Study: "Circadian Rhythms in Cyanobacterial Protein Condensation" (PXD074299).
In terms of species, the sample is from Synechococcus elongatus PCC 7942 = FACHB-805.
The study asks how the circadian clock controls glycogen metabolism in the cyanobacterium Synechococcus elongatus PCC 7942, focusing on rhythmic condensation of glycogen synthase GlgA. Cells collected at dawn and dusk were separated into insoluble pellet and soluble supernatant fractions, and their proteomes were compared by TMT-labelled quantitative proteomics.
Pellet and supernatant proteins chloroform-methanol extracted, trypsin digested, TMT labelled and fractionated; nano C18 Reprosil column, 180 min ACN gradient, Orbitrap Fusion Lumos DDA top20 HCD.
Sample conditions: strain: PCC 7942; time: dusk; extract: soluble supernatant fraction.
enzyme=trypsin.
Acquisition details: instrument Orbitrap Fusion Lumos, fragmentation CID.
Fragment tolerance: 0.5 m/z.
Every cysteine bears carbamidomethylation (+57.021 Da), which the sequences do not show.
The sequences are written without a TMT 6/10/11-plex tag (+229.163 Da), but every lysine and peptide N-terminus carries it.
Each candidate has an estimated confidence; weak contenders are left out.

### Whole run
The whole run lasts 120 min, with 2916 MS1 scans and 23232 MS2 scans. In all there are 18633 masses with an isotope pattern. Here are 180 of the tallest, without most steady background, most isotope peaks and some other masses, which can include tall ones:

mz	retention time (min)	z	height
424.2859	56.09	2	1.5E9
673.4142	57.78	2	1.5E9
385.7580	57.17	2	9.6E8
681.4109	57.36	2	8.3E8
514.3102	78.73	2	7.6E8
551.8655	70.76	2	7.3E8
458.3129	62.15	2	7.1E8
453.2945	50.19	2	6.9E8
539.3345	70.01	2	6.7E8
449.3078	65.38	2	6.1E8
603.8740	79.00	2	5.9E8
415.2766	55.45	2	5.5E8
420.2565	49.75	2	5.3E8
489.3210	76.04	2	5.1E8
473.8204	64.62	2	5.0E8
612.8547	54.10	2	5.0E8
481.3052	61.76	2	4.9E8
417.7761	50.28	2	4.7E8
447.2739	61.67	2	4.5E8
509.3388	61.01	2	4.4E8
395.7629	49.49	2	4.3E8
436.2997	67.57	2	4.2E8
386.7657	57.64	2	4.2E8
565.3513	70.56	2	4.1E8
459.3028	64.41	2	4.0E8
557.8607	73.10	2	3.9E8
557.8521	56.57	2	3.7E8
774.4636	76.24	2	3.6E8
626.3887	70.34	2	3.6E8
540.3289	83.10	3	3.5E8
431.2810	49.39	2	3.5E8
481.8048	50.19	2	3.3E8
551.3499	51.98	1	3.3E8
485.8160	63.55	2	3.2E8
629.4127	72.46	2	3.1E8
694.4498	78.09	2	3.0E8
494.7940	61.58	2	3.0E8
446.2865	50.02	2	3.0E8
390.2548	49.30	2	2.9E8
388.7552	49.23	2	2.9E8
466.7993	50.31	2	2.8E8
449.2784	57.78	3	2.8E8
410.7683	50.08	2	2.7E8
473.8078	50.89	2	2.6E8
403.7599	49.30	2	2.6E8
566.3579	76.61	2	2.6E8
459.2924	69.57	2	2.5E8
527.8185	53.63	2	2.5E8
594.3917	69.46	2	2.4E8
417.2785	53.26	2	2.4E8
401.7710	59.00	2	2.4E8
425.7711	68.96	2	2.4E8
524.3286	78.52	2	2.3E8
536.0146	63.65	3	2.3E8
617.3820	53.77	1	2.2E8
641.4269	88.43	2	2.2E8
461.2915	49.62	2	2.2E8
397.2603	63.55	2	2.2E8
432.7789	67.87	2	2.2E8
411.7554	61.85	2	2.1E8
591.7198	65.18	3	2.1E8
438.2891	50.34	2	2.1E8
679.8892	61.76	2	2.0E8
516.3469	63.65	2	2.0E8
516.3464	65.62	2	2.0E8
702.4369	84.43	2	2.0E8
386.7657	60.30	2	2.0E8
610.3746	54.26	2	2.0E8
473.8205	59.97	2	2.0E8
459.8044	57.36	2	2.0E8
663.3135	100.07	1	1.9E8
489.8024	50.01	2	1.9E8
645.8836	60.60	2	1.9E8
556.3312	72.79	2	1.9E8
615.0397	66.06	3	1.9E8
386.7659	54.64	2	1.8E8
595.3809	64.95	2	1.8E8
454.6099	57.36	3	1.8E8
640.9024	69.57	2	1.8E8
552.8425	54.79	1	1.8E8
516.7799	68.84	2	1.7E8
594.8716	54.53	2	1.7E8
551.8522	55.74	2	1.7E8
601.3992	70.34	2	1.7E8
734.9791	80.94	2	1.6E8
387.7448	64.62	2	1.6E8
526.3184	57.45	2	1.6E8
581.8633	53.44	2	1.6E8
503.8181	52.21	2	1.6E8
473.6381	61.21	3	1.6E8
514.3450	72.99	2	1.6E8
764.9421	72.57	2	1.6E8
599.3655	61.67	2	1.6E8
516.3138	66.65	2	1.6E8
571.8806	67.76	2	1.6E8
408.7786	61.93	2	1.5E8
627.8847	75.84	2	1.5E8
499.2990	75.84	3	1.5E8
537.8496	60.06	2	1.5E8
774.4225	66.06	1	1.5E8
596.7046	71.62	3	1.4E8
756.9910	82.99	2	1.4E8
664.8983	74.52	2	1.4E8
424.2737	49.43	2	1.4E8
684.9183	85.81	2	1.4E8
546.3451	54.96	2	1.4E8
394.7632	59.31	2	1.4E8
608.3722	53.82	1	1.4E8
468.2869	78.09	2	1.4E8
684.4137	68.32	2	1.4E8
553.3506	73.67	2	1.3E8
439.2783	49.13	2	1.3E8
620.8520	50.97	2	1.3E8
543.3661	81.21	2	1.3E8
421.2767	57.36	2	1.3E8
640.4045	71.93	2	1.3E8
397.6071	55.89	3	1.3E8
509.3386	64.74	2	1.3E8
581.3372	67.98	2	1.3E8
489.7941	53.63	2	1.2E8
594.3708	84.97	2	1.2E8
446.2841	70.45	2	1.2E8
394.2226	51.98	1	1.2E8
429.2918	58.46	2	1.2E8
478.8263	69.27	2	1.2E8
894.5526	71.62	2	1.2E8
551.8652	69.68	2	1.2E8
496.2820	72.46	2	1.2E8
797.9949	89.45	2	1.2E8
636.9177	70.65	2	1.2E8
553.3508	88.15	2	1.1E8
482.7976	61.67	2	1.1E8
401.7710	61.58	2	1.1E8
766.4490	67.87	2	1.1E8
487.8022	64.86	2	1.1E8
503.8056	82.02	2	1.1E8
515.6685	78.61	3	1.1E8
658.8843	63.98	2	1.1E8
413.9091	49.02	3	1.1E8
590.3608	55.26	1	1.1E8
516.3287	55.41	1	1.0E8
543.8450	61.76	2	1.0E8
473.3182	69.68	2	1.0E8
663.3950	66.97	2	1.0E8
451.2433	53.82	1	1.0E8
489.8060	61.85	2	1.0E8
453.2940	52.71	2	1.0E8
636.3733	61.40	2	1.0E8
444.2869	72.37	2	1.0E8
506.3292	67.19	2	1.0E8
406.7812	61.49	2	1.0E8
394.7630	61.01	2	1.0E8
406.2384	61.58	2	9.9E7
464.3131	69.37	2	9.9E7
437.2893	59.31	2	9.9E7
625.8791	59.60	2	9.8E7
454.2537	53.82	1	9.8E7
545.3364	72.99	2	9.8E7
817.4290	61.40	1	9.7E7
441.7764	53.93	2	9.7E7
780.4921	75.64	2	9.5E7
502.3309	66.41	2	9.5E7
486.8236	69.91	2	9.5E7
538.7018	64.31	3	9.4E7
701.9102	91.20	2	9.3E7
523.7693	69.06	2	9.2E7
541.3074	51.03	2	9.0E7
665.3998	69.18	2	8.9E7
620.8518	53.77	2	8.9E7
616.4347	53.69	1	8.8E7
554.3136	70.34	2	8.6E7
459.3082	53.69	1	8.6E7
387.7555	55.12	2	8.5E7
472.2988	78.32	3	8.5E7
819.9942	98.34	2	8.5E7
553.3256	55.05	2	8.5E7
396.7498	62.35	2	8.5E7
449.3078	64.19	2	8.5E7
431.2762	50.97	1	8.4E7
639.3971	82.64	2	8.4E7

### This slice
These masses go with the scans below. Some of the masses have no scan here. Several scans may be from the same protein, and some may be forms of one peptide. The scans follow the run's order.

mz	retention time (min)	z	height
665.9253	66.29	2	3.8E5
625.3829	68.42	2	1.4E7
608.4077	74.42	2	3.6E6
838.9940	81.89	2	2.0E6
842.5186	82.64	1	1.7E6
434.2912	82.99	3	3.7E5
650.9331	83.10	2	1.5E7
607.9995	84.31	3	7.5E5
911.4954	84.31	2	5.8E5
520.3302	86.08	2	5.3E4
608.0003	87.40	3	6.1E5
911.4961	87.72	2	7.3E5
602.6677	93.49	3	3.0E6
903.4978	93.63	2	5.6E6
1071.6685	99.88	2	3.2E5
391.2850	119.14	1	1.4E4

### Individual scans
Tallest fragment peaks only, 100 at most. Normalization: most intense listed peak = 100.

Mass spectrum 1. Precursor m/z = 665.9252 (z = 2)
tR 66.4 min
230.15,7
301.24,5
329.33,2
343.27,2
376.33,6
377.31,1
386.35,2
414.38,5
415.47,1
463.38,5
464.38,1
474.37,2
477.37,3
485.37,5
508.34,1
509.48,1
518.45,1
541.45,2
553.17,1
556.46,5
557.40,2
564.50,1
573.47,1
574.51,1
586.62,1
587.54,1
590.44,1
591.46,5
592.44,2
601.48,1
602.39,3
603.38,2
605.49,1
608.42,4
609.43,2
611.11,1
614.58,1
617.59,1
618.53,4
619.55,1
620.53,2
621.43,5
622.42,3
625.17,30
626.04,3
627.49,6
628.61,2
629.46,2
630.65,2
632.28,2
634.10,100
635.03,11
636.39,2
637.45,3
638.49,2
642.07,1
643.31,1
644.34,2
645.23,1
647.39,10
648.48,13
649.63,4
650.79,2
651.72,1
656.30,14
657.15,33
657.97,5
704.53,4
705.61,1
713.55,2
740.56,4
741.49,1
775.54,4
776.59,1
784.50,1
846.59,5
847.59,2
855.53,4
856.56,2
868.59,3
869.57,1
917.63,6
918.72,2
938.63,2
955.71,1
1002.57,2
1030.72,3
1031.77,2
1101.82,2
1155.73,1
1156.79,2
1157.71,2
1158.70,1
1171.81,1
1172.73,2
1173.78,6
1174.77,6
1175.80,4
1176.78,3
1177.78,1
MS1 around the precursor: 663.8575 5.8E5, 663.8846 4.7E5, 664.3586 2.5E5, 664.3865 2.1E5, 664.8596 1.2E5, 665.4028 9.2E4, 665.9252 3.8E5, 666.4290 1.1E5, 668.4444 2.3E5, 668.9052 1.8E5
First choice: AIAAAIQSK
Reliability: confident, 99%
Source protein: NAD-dependent epimerase/dehydratase domain-containing protein (Synpcc7942_1160, Q31P29)
Annotated peaks:
y1: 376.33
y2: 463.38
y3: 591.46
y4: 704.53
y5: 775.54
y6: 846.59
y7: 917.63
y8: 1030.72
b1: 301.24
b2: 414.38
b3: 485.37
b4: 556.46
b5: 627.49
b6: 740.56
b7: 868.59
parent-18(2+): 657.15
y1+i: 377.31
b2+i: 415.47
y2+i: 464.38
b4+i: 557.40
y3+i: 592.44
b5+i: 628.61
y4+i: 705.61
b6+i: 741.49
y5+i: 776.59
y6+i: 847.59
b7+i: 869.57
y7+i: 918.72
y8+i: 1031.77

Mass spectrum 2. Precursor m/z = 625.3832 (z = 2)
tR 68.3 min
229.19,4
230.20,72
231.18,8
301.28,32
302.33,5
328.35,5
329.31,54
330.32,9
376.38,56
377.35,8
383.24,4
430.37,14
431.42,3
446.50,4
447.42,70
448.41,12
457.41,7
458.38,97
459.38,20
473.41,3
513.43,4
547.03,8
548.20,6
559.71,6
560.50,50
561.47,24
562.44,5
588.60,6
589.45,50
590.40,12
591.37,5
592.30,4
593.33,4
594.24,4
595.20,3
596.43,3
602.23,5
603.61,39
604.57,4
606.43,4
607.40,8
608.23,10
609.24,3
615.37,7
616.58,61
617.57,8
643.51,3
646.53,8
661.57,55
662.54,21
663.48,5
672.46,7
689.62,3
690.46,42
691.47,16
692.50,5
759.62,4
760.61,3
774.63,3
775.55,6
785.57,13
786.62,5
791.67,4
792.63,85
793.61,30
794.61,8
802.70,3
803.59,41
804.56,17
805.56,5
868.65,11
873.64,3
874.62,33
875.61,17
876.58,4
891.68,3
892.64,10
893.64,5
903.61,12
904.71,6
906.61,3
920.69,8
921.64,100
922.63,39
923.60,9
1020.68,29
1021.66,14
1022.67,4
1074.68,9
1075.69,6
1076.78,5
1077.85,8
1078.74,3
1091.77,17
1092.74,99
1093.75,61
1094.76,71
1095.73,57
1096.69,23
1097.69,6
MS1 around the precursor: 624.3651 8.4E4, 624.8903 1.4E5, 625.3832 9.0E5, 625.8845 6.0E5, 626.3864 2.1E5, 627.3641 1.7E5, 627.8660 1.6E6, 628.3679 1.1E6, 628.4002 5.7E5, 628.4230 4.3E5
First choice: VEMTLAK
Reliability: confident, 99%
Source protein: Phosphoenolpyruvate carboxylase (ppc, P06516)
Annotated peaks:
y1: 376.38
y2: 447.42
y3: 560.50
y4: 661.57
y5: 792.63
y6: 921.64
b1: 329.31
b2: 458.38
b3: 589.45
b4: 690.46
b5: 803.59
b6: 874.62
y4-18: 643.51
y5-18: 774.63
y6-18: 903.61
b4-18: 672.46
b5-18: 785.57
a1: 301.28
a2 or y2-17: 430.37
parent-18(2+): 616.58
y1+i: 377.35
y2+i: 448.41
b2+i: 459.38
b3+i: 590.40
y4+i: 662.54
b4+i: 691.47
b5-18+i: 786.62
y5+i: 793.61
b5+i: 804.56
b6+i: 875.61
y6-18+i: 904.71
y6+i: 922.63

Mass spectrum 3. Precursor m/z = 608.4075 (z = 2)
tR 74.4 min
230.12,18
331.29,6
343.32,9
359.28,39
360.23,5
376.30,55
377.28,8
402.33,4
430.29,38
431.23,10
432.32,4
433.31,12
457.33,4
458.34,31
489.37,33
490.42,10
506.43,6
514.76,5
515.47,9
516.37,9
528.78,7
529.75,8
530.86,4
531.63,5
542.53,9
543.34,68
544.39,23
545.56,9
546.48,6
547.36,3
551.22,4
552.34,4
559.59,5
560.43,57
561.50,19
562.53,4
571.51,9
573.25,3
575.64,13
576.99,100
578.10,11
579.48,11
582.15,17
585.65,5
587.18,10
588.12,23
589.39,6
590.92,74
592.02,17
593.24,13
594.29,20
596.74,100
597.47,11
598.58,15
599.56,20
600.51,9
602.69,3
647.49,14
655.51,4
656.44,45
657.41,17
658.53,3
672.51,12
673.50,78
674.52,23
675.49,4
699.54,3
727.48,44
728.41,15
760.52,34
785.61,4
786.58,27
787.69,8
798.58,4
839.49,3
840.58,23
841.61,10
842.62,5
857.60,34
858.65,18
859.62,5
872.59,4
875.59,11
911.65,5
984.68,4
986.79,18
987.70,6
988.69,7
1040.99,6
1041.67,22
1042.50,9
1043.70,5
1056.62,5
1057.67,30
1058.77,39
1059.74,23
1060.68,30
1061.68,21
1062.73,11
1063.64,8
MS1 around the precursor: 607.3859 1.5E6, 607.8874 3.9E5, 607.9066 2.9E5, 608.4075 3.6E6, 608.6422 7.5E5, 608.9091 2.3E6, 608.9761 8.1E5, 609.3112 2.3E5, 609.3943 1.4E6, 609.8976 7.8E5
First choice: EAILALK
Reliability: confident, 99%
Source protein: Penicillin-binding protein 1A (Synpcc7942_2000, Q31LN9)
Annotated peaks:
y1: 376.30
y2: 489.37
y3: 560.43
y4: 673.50
y5: 786.58
y6: 857.60
b1: 359.28
b2: 430.29
b3: 543.34
b4: 656.44
b5: 727.48
b6: 840.58
y4-18: 655.51
a1: 331.29
a2: 402.33
parent-18(2+): 599.56
b1+i: 360.23
y1+i: 377.28
b2+i: 431.23
y2+i: 490.42
b3+i: 544.39
y3+i: 561.50
b4+i: 657.41
y4+i: 674.52
b5+i: 728.41
y5+i: 787.69
b6+i: 841.61
y6+i: 858.65

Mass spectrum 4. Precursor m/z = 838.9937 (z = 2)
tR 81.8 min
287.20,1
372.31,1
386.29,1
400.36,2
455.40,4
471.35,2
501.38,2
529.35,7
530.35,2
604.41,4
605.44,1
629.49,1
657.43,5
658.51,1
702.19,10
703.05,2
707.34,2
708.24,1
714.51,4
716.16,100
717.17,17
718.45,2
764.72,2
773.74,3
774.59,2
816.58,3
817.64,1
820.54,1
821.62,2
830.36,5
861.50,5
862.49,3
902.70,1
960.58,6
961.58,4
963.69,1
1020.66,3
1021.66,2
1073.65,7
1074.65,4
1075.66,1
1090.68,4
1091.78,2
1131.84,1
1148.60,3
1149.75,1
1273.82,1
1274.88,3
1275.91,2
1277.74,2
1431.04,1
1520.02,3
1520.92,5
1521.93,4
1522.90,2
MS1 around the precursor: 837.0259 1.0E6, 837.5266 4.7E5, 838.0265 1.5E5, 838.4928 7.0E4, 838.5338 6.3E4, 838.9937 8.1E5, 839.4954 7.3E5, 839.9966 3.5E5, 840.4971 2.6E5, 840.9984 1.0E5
First choice: RMSLVEEGAVK
Reliability: leaning, 80%
Source protein: Glycogen phosphorylase, muscle form (PYGM, P00489, Oryctolagus cuniculus), a common contaminant, if the peptide is right
Annotated peaks:
y6: 861.50
y7: 960.58
y8: 1073.65
b1: 386.29
b3: 604.41
b5: 816.58
y3-17: 529.35
y5-18: 714.51
y3-17+i: 530.35
b3+i: 605.44
b5+i: 817.64
y6+i: 862.49
y7+i: 961.58

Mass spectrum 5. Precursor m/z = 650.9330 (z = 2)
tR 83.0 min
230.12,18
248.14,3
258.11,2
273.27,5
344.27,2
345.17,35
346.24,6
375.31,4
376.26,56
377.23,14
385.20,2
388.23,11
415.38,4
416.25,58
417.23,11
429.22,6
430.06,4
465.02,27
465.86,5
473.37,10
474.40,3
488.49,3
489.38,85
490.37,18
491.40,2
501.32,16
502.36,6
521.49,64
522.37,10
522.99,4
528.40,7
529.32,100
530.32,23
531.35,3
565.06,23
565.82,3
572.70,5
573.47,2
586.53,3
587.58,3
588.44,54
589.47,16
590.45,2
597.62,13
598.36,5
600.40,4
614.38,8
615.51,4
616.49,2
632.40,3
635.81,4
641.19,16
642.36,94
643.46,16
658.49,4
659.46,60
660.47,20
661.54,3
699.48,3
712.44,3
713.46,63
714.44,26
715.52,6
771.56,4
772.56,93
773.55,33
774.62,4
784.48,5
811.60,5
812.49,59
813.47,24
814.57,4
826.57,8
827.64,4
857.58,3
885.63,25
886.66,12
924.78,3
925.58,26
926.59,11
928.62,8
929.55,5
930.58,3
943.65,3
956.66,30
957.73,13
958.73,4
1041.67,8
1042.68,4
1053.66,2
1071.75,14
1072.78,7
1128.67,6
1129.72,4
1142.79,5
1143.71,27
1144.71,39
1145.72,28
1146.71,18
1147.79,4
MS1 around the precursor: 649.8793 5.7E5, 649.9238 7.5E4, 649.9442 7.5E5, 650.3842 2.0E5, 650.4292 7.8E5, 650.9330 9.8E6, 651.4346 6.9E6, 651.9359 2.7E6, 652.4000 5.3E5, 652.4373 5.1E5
First choice: DAILAVLK
Reliability: confident, 99%
Source protein: SAM-dependent methyltransferase (Synpcc7942_2435, Q31KF4)
Annotated peaks:
y1: 376.26
y2: 489.38
y3: 588.44
y4: 659.46
y5: 772.56
y6: 885.63
y7: 956.66
b1: 345.17
b2: 416.25
b3: 529.32
b5: 713.46
b6: 812.49
b7: 925.58
a2: 388.23
a3: 501.32
a4: 614.38
a6: 784.48
y1+i: 377.23
b2+i: 417.23
y2+i: 490.37
b3+i: 530.32
y3+i: 589.47
y4+i: 660.47
b5+i: 714.44
y5+i: 773.55
b6+i: 813.47
y6+i: 886.66
b7+i: 926.59
y7+i: 957.73

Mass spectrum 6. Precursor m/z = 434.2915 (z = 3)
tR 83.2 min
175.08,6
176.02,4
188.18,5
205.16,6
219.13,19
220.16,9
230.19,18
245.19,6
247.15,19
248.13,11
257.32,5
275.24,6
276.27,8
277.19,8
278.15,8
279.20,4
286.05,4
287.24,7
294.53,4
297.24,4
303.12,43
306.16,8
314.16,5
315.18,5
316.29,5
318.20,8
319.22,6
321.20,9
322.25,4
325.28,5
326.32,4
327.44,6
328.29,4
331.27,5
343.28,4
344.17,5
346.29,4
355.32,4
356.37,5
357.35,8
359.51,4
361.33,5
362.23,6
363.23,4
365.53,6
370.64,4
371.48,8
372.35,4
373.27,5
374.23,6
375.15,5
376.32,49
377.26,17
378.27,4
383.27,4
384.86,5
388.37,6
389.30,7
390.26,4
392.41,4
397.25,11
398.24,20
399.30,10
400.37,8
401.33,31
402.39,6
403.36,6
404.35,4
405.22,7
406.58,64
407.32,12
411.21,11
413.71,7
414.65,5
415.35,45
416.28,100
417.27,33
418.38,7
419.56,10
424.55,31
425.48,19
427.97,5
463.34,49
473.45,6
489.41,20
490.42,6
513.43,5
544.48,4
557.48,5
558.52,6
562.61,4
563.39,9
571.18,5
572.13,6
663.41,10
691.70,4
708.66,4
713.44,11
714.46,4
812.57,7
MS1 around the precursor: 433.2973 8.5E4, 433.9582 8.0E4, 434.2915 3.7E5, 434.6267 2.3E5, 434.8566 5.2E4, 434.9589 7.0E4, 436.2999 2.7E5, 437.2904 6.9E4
The same neutral mass as scan 5, at another charge and at about the same time. The peaks in common include scan 5's b2, b5, b6, y1 and y2.
First choice: DAILAVLK
Reliability: leaning, 80%
Source protein: SAM-dependent methyltransferase (Synpcc7942_2435, Q31KF4), if the peptide is right
Annotated peaks:
y1: 376.32
y2: 489.41
b2: 416.28
b5: 713.44
b6: 812.57
b6(2+): 406.58
b7(2+): 463.34
y1+i: 377.26
b2+i: 417.27
y2+i: 490.42
b5+i: 714.46

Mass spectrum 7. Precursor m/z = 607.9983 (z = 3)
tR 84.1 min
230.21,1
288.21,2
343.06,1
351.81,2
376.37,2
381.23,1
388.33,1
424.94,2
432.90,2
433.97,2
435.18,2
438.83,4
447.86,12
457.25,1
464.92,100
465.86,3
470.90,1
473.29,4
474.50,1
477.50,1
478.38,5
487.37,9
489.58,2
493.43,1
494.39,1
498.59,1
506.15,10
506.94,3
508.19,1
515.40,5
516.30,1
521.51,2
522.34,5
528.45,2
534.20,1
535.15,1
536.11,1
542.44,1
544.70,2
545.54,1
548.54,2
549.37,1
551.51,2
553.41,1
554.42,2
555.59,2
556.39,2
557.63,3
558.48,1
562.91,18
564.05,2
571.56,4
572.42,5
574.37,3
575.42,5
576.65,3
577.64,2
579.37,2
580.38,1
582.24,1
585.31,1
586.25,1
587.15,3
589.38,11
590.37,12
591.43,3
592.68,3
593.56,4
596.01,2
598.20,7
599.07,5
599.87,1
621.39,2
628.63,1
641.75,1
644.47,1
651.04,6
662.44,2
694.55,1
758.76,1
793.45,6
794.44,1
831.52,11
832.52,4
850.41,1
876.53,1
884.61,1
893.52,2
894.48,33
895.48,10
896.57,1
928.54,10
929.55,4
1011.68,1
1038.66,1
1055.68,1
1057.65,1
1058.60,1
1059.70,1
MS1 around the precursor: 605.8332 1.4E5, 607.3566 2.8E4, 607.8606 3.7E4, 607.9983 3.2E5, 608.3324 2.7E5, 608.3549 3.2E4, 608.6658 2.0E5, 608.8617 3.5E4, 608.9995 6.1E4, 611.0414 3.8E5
First choice: LTMSMTPPLVSM(+15.99)LR
Reliability: confident, 99%
Source protein: Uncharacterized protein (Synpcc7942_1889, Q31M00)
Annotated peaks:
y4: 522.34
y7: 831.52
y8: 928.54
y8(2+): 464.92
y9(2+): 515.40
b3: 575.42
b5: 793.45
b6: 894.48
b6(2+): 447.86
b10(2+): 651.04
b7-18(2+): 487.37
b5+i: 794.44
y7+i: 832.52
b6+i: 895.48
y8+i: 929.55

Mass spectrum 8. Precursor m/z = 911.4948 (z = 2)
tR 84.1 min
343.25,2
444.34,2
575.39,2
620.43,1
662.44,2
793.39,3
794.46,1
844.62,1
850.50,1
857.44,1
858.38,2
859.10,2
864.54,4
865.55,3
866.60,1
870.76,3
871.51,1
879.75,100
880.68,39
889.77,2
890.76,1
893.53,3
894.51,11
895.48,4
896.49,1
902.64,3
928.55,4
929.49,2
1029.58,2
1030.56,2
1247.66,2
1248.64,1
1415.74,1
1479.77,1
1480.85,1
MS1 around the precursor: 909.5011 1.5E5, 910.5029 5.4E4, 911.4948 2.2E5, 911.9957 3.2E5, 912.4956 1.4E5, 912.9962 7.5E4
The same neutral mass as scan 7, in a different charge state and at about the same time. Recurring here: scan 7's b3, b5, b6 and y8.
First choice: LTMSMTPPLVSM(+15.99)LR
Reliability: fairly confident, 90%
Source protein: Uncharacterized protein (Synpcc7942_1889, Q31M00)
Annotated peaks:
y8: 928.55
y9: 1029.58
b1: 343.25
b2: 444.34
b3: 575.39
b4: 662.44
b5: 793.39
b6: 894.51
parent-18(2+): 902.64
b5+i: 794.46
b6+i: 895.48
y8+i: 929.49
y9+i: 1030.56

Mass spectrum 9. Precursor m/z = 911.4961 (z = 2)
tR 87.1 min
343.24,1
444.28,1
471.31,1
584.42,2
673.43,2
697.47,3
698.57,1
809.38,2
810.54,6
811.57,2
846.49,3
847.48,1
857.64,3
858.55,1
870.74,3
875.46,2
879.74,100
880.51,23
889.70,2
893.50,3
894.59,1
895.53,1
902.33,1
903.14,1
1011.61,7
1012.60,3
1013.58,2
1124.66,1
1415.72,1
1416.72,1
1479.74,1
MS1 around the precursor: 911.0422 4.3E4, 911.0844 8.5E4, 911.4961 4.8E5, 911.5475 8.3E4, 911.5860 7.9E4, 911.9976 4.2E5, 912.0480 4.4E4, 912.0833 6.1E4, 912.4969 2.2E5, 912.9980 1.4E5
First choice: LTMSM(+15.99)TPPLVSMLR
Reliability: doubtful, 35%
Could also be: LTM(+15.99)SMTPPLVSMLR [doubtful, 25%]
Too few site-determining ions to place the modification firmly.
Source protein: Uncharacterized protein (Synpcc7942_1889, Q31M00), if the peptide is right
Annotated peaks (top candidate):
b1: 343.24
b2: 444.28
b5: 809.38
b6-17: 893.50

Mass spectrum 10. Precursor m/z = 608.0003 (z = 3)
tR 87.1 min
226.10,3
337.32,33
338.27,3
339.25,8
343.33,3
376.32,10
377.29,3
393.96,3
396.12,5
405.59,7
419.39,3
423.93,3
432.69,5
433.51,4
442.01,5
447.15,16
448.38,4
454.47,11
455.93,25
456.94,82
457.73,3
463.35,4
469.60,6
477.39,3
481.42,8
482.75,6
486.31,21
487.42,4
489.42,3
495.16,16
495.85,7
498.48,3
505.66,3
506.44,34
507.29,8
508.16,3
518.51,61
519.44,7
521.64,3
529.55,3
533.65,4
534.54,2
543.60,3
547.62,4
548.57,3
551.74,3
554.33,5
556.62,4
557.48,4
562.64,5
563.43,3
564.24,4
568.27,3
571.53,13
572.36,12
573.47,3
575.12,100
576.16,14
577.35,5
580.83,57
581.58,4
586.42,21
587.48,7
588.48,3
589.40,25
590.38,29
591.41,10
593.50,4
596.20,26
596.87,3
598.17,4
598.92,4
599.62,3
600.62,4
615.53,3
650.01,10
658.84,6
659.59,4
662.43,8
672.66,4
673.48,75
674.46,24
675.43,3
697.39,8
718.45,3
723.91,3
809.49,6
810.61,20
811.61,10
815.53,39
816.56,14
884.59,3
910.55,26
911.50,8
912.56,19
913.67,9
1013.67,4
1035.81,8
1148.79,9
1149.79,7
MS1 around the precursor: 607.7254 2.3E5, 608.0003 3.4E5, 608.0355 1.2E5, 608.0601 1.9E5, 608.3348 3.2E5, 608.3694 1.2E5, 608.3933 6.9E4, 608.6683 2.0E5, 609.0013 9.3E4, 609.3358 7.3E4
First choice: LTMSM(+15.99)TPPLVSMLR
Reliability: fairly confident, 85%
Could also be: LTM(+15.99)SMTPPLVSMLR [doubtful, 15%]
Too few site-determining ions to place the modification firmly.
Source protein: Uncharacterized protein (Synpcc7942_1889, Q31M00)
Annotated peaks (top candidate):
y4: 506.44
y6: 718.45
y7: 815.53
y8: 912.56
y8(2+): 456.94
y9: 1013.67
y10(2+): 580.83
b1: 343.33
b4: 662.43
b5: 809.49
b6: 910.55
b6(2+): 455.93
b10-18(2+): 650.01
y7+i: 816.56
b6+i: 911.50
y8+i: 913.67

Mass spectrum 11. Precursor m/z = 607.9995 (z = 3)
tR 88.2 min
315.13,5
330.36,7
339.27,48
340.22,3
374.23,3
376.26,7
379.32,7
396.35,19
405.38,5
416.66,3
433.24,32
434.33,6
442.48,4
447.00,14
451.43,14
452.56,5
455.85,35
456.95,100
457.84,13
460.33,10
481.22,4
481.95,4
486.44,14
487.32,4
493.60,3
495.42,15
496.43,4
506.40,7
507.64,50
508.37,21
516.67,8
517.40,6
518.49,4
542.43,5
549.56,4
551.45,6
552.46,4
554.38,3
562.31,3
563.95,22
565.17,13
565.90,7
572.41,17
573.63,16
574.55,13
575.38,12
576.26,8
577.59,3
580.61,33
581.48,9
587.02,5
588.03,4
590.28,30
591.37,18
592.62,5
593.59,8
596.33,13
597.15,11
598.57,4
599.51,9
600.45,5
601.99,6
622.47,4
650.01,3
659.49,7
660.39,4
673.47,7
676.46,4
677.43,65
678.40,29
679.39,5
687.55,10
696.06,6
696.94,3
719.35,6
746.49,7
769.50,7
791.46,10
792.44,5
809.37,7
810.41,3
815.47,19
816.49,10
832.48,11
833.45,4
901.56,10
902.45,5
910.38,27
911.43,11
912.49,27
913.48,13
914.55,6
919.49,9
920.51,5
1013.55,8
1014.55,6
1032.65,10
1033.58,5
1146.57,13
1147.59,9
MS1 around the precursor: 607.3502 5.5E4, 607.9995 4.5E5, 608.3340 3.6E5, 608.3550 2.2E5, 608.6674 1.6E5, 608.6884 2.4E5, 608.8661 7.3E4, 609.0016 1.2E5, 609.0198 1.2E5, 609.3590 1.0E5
The same precursor as scan 10. A modification may sit on another residue here, which would move the fragments between the two sites. Recurring here: scan 10's b5, b6, b6(2+), y7, y8, y8(2+) and y9.
First choice: LTM(+15.99)SMTPPLVSMLR
Reliability: fairly confident, 85%
Source protein: Uncharacterized protein (Synpcc7942_1889, Q31M00)
Annotated peaks:
y7: 815.47
y8: 912.49
y8(2+): 456.95
y9: 1013.55
y9(2+): 507.64
b5: 809.37
b6: 910.38
b6(2+): 455.85
y10-18(2+): 563.95
b5-18: 791.46
b7-18(2+): 495.42
b5-18+i: 792.44
b5+i: 810.41
y7+i: 816.49
b6+i: 911.43
y8+i: 913.48
y9+i: 1014.55

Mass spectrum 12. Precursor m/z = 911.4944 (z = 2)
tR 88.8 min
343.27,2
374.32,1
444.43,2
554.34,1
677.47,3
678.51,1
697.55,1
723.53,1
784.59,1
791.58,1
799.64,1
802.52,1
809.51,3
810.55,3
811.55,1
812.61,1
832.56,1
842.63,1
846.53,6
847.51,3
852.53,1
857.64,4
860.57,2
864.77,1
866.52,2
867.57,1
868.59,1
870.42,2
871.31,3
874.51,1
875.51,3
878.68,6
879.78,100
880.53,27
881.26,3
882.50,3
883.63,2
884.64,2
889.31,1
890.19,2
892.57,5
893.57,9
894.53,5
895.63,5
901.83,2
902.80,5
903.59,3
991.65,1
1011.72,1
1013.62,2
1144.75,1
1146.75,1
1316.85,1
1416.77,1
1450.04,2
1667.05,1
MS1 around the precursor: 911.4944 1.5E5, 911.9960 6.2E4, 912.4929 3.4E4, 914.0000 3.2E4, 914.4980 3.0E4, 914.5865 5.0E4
First choice: LTM(+15.99)SMTPPLVSMLR
Reliability: fairly confident, 90%
Source protein: Uncharacterized protein (Synpcc7942_1889, Q31M00)
Annotated peaks:
y9: 1013.62
b5: 809.51
b6-18: 892.57
b6-17: 893.57

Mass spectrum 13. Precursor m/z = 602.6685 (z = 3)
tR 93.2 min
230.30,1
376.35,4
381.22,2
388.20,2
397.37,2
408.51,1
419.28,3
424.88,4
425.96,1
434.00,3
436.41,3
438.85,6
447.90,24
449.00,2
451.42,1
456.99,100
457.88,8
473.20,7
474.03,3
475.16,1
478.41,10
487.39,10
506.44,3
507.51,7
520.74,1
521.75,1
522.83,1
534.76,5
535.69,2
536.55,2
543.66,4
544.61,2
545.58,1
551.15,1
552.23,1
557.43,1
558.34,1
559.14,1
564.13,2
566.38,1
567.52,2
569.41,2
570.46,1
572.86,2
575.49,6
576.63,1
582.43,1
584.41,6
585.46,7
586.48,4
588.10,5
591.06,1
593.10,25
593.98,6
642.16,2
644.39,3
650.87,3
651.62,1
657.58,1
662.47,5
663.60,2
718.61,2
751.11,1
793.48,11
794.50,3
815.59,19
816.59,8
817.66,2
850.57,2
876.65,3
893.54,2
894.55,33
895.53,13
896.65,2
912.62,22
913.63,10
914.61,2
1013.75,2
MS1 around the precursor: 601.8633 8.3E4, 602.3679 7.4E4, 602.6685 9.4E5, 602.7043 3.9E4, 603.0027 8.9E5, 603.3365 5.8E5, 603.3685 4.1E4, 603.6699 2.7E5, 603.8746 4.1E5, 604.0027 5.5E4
Compared with scan 7, this peptide measures about 15.99 Da lighter. The peaks in common include scan 7's b3, b5, b6 and b10(2+). Shifted by that mass, divided by the ion's charge: scan 7's y4 to 506.44, y7 to 815.59, y8 to 912.62, y8(2+) to 456.99, y9(2+) to 507.51.
First choice: LTMSMTPPLVSMLR
Reliability: confident, 99%
Source protein: Uncharacterized protein (Synpcc7942_1889, Q31M00)
Annotated peaks:
y3: 419.28
y4: 506.44
y7: 815.59
y8: 912.62
y8(2+): 456.99
y9(2+): 507.51
b3: 575.49
b4: 662.47
b5: 793.48
b6: 894.55
b10(2+): 650.87
b4-18: 644.39
b7-18(2+): 487.39
y8-18(2+) or b6(2+): 447.90
b3+i: 576.63
b4+i: 663.60
b5+i: 794.50
b6+i: 895.53
y8+i: 913.63

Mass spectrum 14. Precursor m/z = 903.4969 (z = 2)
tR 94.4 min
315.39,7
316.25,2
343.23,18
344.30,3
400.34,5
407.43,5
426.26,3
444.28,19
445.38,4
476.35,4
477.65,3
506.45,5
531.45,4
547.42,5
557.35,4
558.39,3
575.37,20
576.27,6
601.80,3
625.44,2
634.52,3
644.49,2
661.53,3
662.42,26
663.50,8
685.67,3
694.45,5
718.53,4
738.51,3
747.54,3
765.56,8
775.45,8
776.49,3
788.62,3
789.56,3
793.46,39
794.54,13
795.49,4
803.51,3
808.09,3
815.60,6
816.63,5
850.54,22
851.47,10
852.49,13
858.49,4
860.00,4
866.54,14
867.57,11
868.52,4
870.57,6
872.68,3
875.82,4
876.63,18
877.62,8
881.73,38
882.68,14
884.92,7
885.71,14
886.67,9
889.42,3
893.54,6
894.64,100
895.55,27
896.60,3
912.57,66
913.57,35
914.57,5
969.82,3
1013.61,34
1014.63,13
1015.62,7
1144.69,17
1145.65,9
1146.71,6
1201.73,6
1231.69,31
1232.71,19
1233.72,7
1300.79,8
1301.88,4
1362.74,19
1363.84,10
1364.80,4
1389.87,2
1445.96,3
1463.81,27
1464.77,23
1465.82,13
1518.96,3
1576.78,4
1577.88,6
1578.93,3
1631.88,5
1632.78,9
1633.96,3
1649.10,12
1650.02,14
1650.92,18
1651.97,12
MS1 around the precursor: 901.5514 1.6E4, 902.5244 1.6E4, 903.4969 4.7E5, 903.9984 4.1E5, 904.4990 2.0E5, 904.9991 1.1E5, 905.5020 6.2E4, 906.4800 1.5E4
The same neutral mass as scan 13, at another charge. Recurring here: scan 13's b3, b4, b5, y4, y7 and y8.
First choice: LTMSMTPPLVSMLR
Reliability: confident, 99%
Source protein: Uncharacterized protein (Synpcc7942_1889, Q31M00)
Annotated peaks:
y4: 506.45
y6: 718.53
y7: 815.60
y8: 912.57
y9: 1013.61
y10: 1144.69
y11: 1231.69
y12: 1362.74
y13: 1463.81
b1: 343.23
b2: 444.28
b3: 575.37
b4: 662.42
b5: 793.46
b9: 1201.73
b10: 1300.79
b12: 1518.96
b13: 1631.88
b2-18: 426.26
b3-18: 557.35
b4-18: 644.49
b5-18: 775.45
b6-18: 876.63
a1: 315.39
a3: 547.42
a6: 866.54
parent-18(2+): 894.64
b2+i: 445.38
b3+i: 576.27
b4+i: 663.50
b5-18+i: 776.49
b5+i: 794.54
b6-18+i: 877.62
y8+i: 913.57
y9+i: 1014.63
y10+i: 1145.65
y11+i: 1232.71
b10+i: 1301.88
y12+i: 1363.84
y13+i: 1464.77

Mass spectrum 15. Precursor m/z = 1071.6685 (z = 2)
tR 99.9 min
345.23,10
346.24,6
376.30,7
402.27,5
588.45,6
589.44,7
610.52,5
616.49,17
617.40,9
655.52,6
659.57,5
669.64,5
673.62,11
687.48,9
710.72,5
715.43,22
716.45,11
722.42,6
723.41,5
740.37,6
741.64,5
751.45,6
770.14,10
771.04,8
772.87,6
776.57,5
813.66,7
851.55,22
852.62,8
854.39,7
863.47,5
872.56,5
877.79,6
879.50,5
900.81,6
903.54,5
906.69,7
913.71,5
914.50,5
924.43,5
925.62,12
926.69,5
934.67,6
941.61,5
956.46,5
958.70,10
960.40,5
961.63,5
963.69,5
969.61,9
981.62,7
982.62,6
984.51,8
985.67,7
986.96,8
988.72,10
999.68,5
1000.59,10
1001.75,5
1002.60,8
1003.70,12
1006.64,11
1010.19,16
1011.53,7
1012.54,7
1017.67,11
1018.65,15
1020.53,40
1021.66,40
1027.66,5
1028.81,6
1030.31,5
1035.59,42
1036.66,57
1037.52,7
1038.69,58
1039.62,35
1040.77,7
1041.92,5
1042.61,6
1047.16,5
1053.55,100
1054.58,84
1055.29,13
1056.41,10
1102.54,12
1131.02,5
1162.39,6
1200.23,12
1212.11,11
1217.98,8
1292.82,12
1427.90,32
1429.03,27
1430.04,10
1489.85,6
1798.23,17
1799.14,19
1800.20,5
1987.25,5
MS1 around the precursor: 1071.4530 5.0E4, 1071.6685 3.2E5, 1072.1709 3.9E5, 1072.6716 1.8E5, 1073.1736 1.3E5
First choice: N(+0.98)GTIVPLGFLQVALLK
Reliability: leaning, 75%
Source protein: Phosphoenolpyruvate carboxylase (ppc, P06516), if the peptide is right
Annotated peaks:
y1: 376.30
y4: 673.62
y6: 900.81
y9: 1217.98
y11: 1427.90
y15: 1798.23
b1: 345.23
b2: 402.27
b4: 616.49
b5: 715.43
b7: 925.62
b8: 982.62
y4-18: 655.52
a4: 588.45
a5: 687.48
b4+i: 617.40
b5+i: 716.45
b7+i: 926.69
y11+i: 1429.03
y15+i: 1799.14

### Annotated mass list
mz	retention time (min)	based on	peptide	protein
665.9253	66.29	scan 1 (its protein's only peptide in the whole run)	AIAAAIQSK	NAD-dependent epimerase/dehydratase domain-containing protein (Q31P29) (rests on one peptide)
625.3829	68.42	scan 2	VEMTLAK	ppc
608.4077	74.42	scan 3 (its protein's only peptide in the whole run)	EAILALK	Penicillin-binding protein 1A (Q31LN9) (rests on one peptide)
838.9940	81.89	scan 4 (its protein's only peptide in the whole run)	RMSLVEEGAVK (uncertain)	PYGM of Oryctolagus cuniculus, a contaminant, if the peptide is right (rests on one peptide)
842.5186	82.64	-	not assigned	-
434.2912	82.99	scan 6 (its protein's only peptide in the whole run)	DAILAVLK (uncertain)	SAM-dependent methyltransferase (Q31KF4), if the peptide is right (rests on one peptide)
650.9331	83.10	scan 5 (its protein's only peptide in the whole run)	DAILAVLK	SAM-dependent methyltransferase (Q31KF4) (rests on one peptide)
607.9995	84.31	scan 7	LTMSMTPPLVSM(+15.99)LR	Uncharacterized protein (Q31M00)
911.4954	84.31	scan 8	LTMSMTPPLVSM(+15.99)LR	Uncharacterized protein (Q31M00)
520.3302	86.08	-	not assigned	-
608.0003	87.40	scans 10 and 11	LTM(+15.99)SMTPPLVSMLR	Uncharacterized protein (Q31M00)
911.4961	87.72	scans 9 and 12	LTM(+15.99)SMTPPLVSMLR	Uncharacterized protein (Q31M00)
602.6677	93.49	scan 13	LTMSMTPPLVSMLR	Uncharacterized protein (Q31M00)
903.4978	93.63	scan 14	LTMSMTPPLVSMLR	Uncharacterized protein (Q31M00)
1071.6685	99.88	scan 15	N(+0.98)GTIVPLGFLQVALLK (uncertain)	ppc, if the peptide is right
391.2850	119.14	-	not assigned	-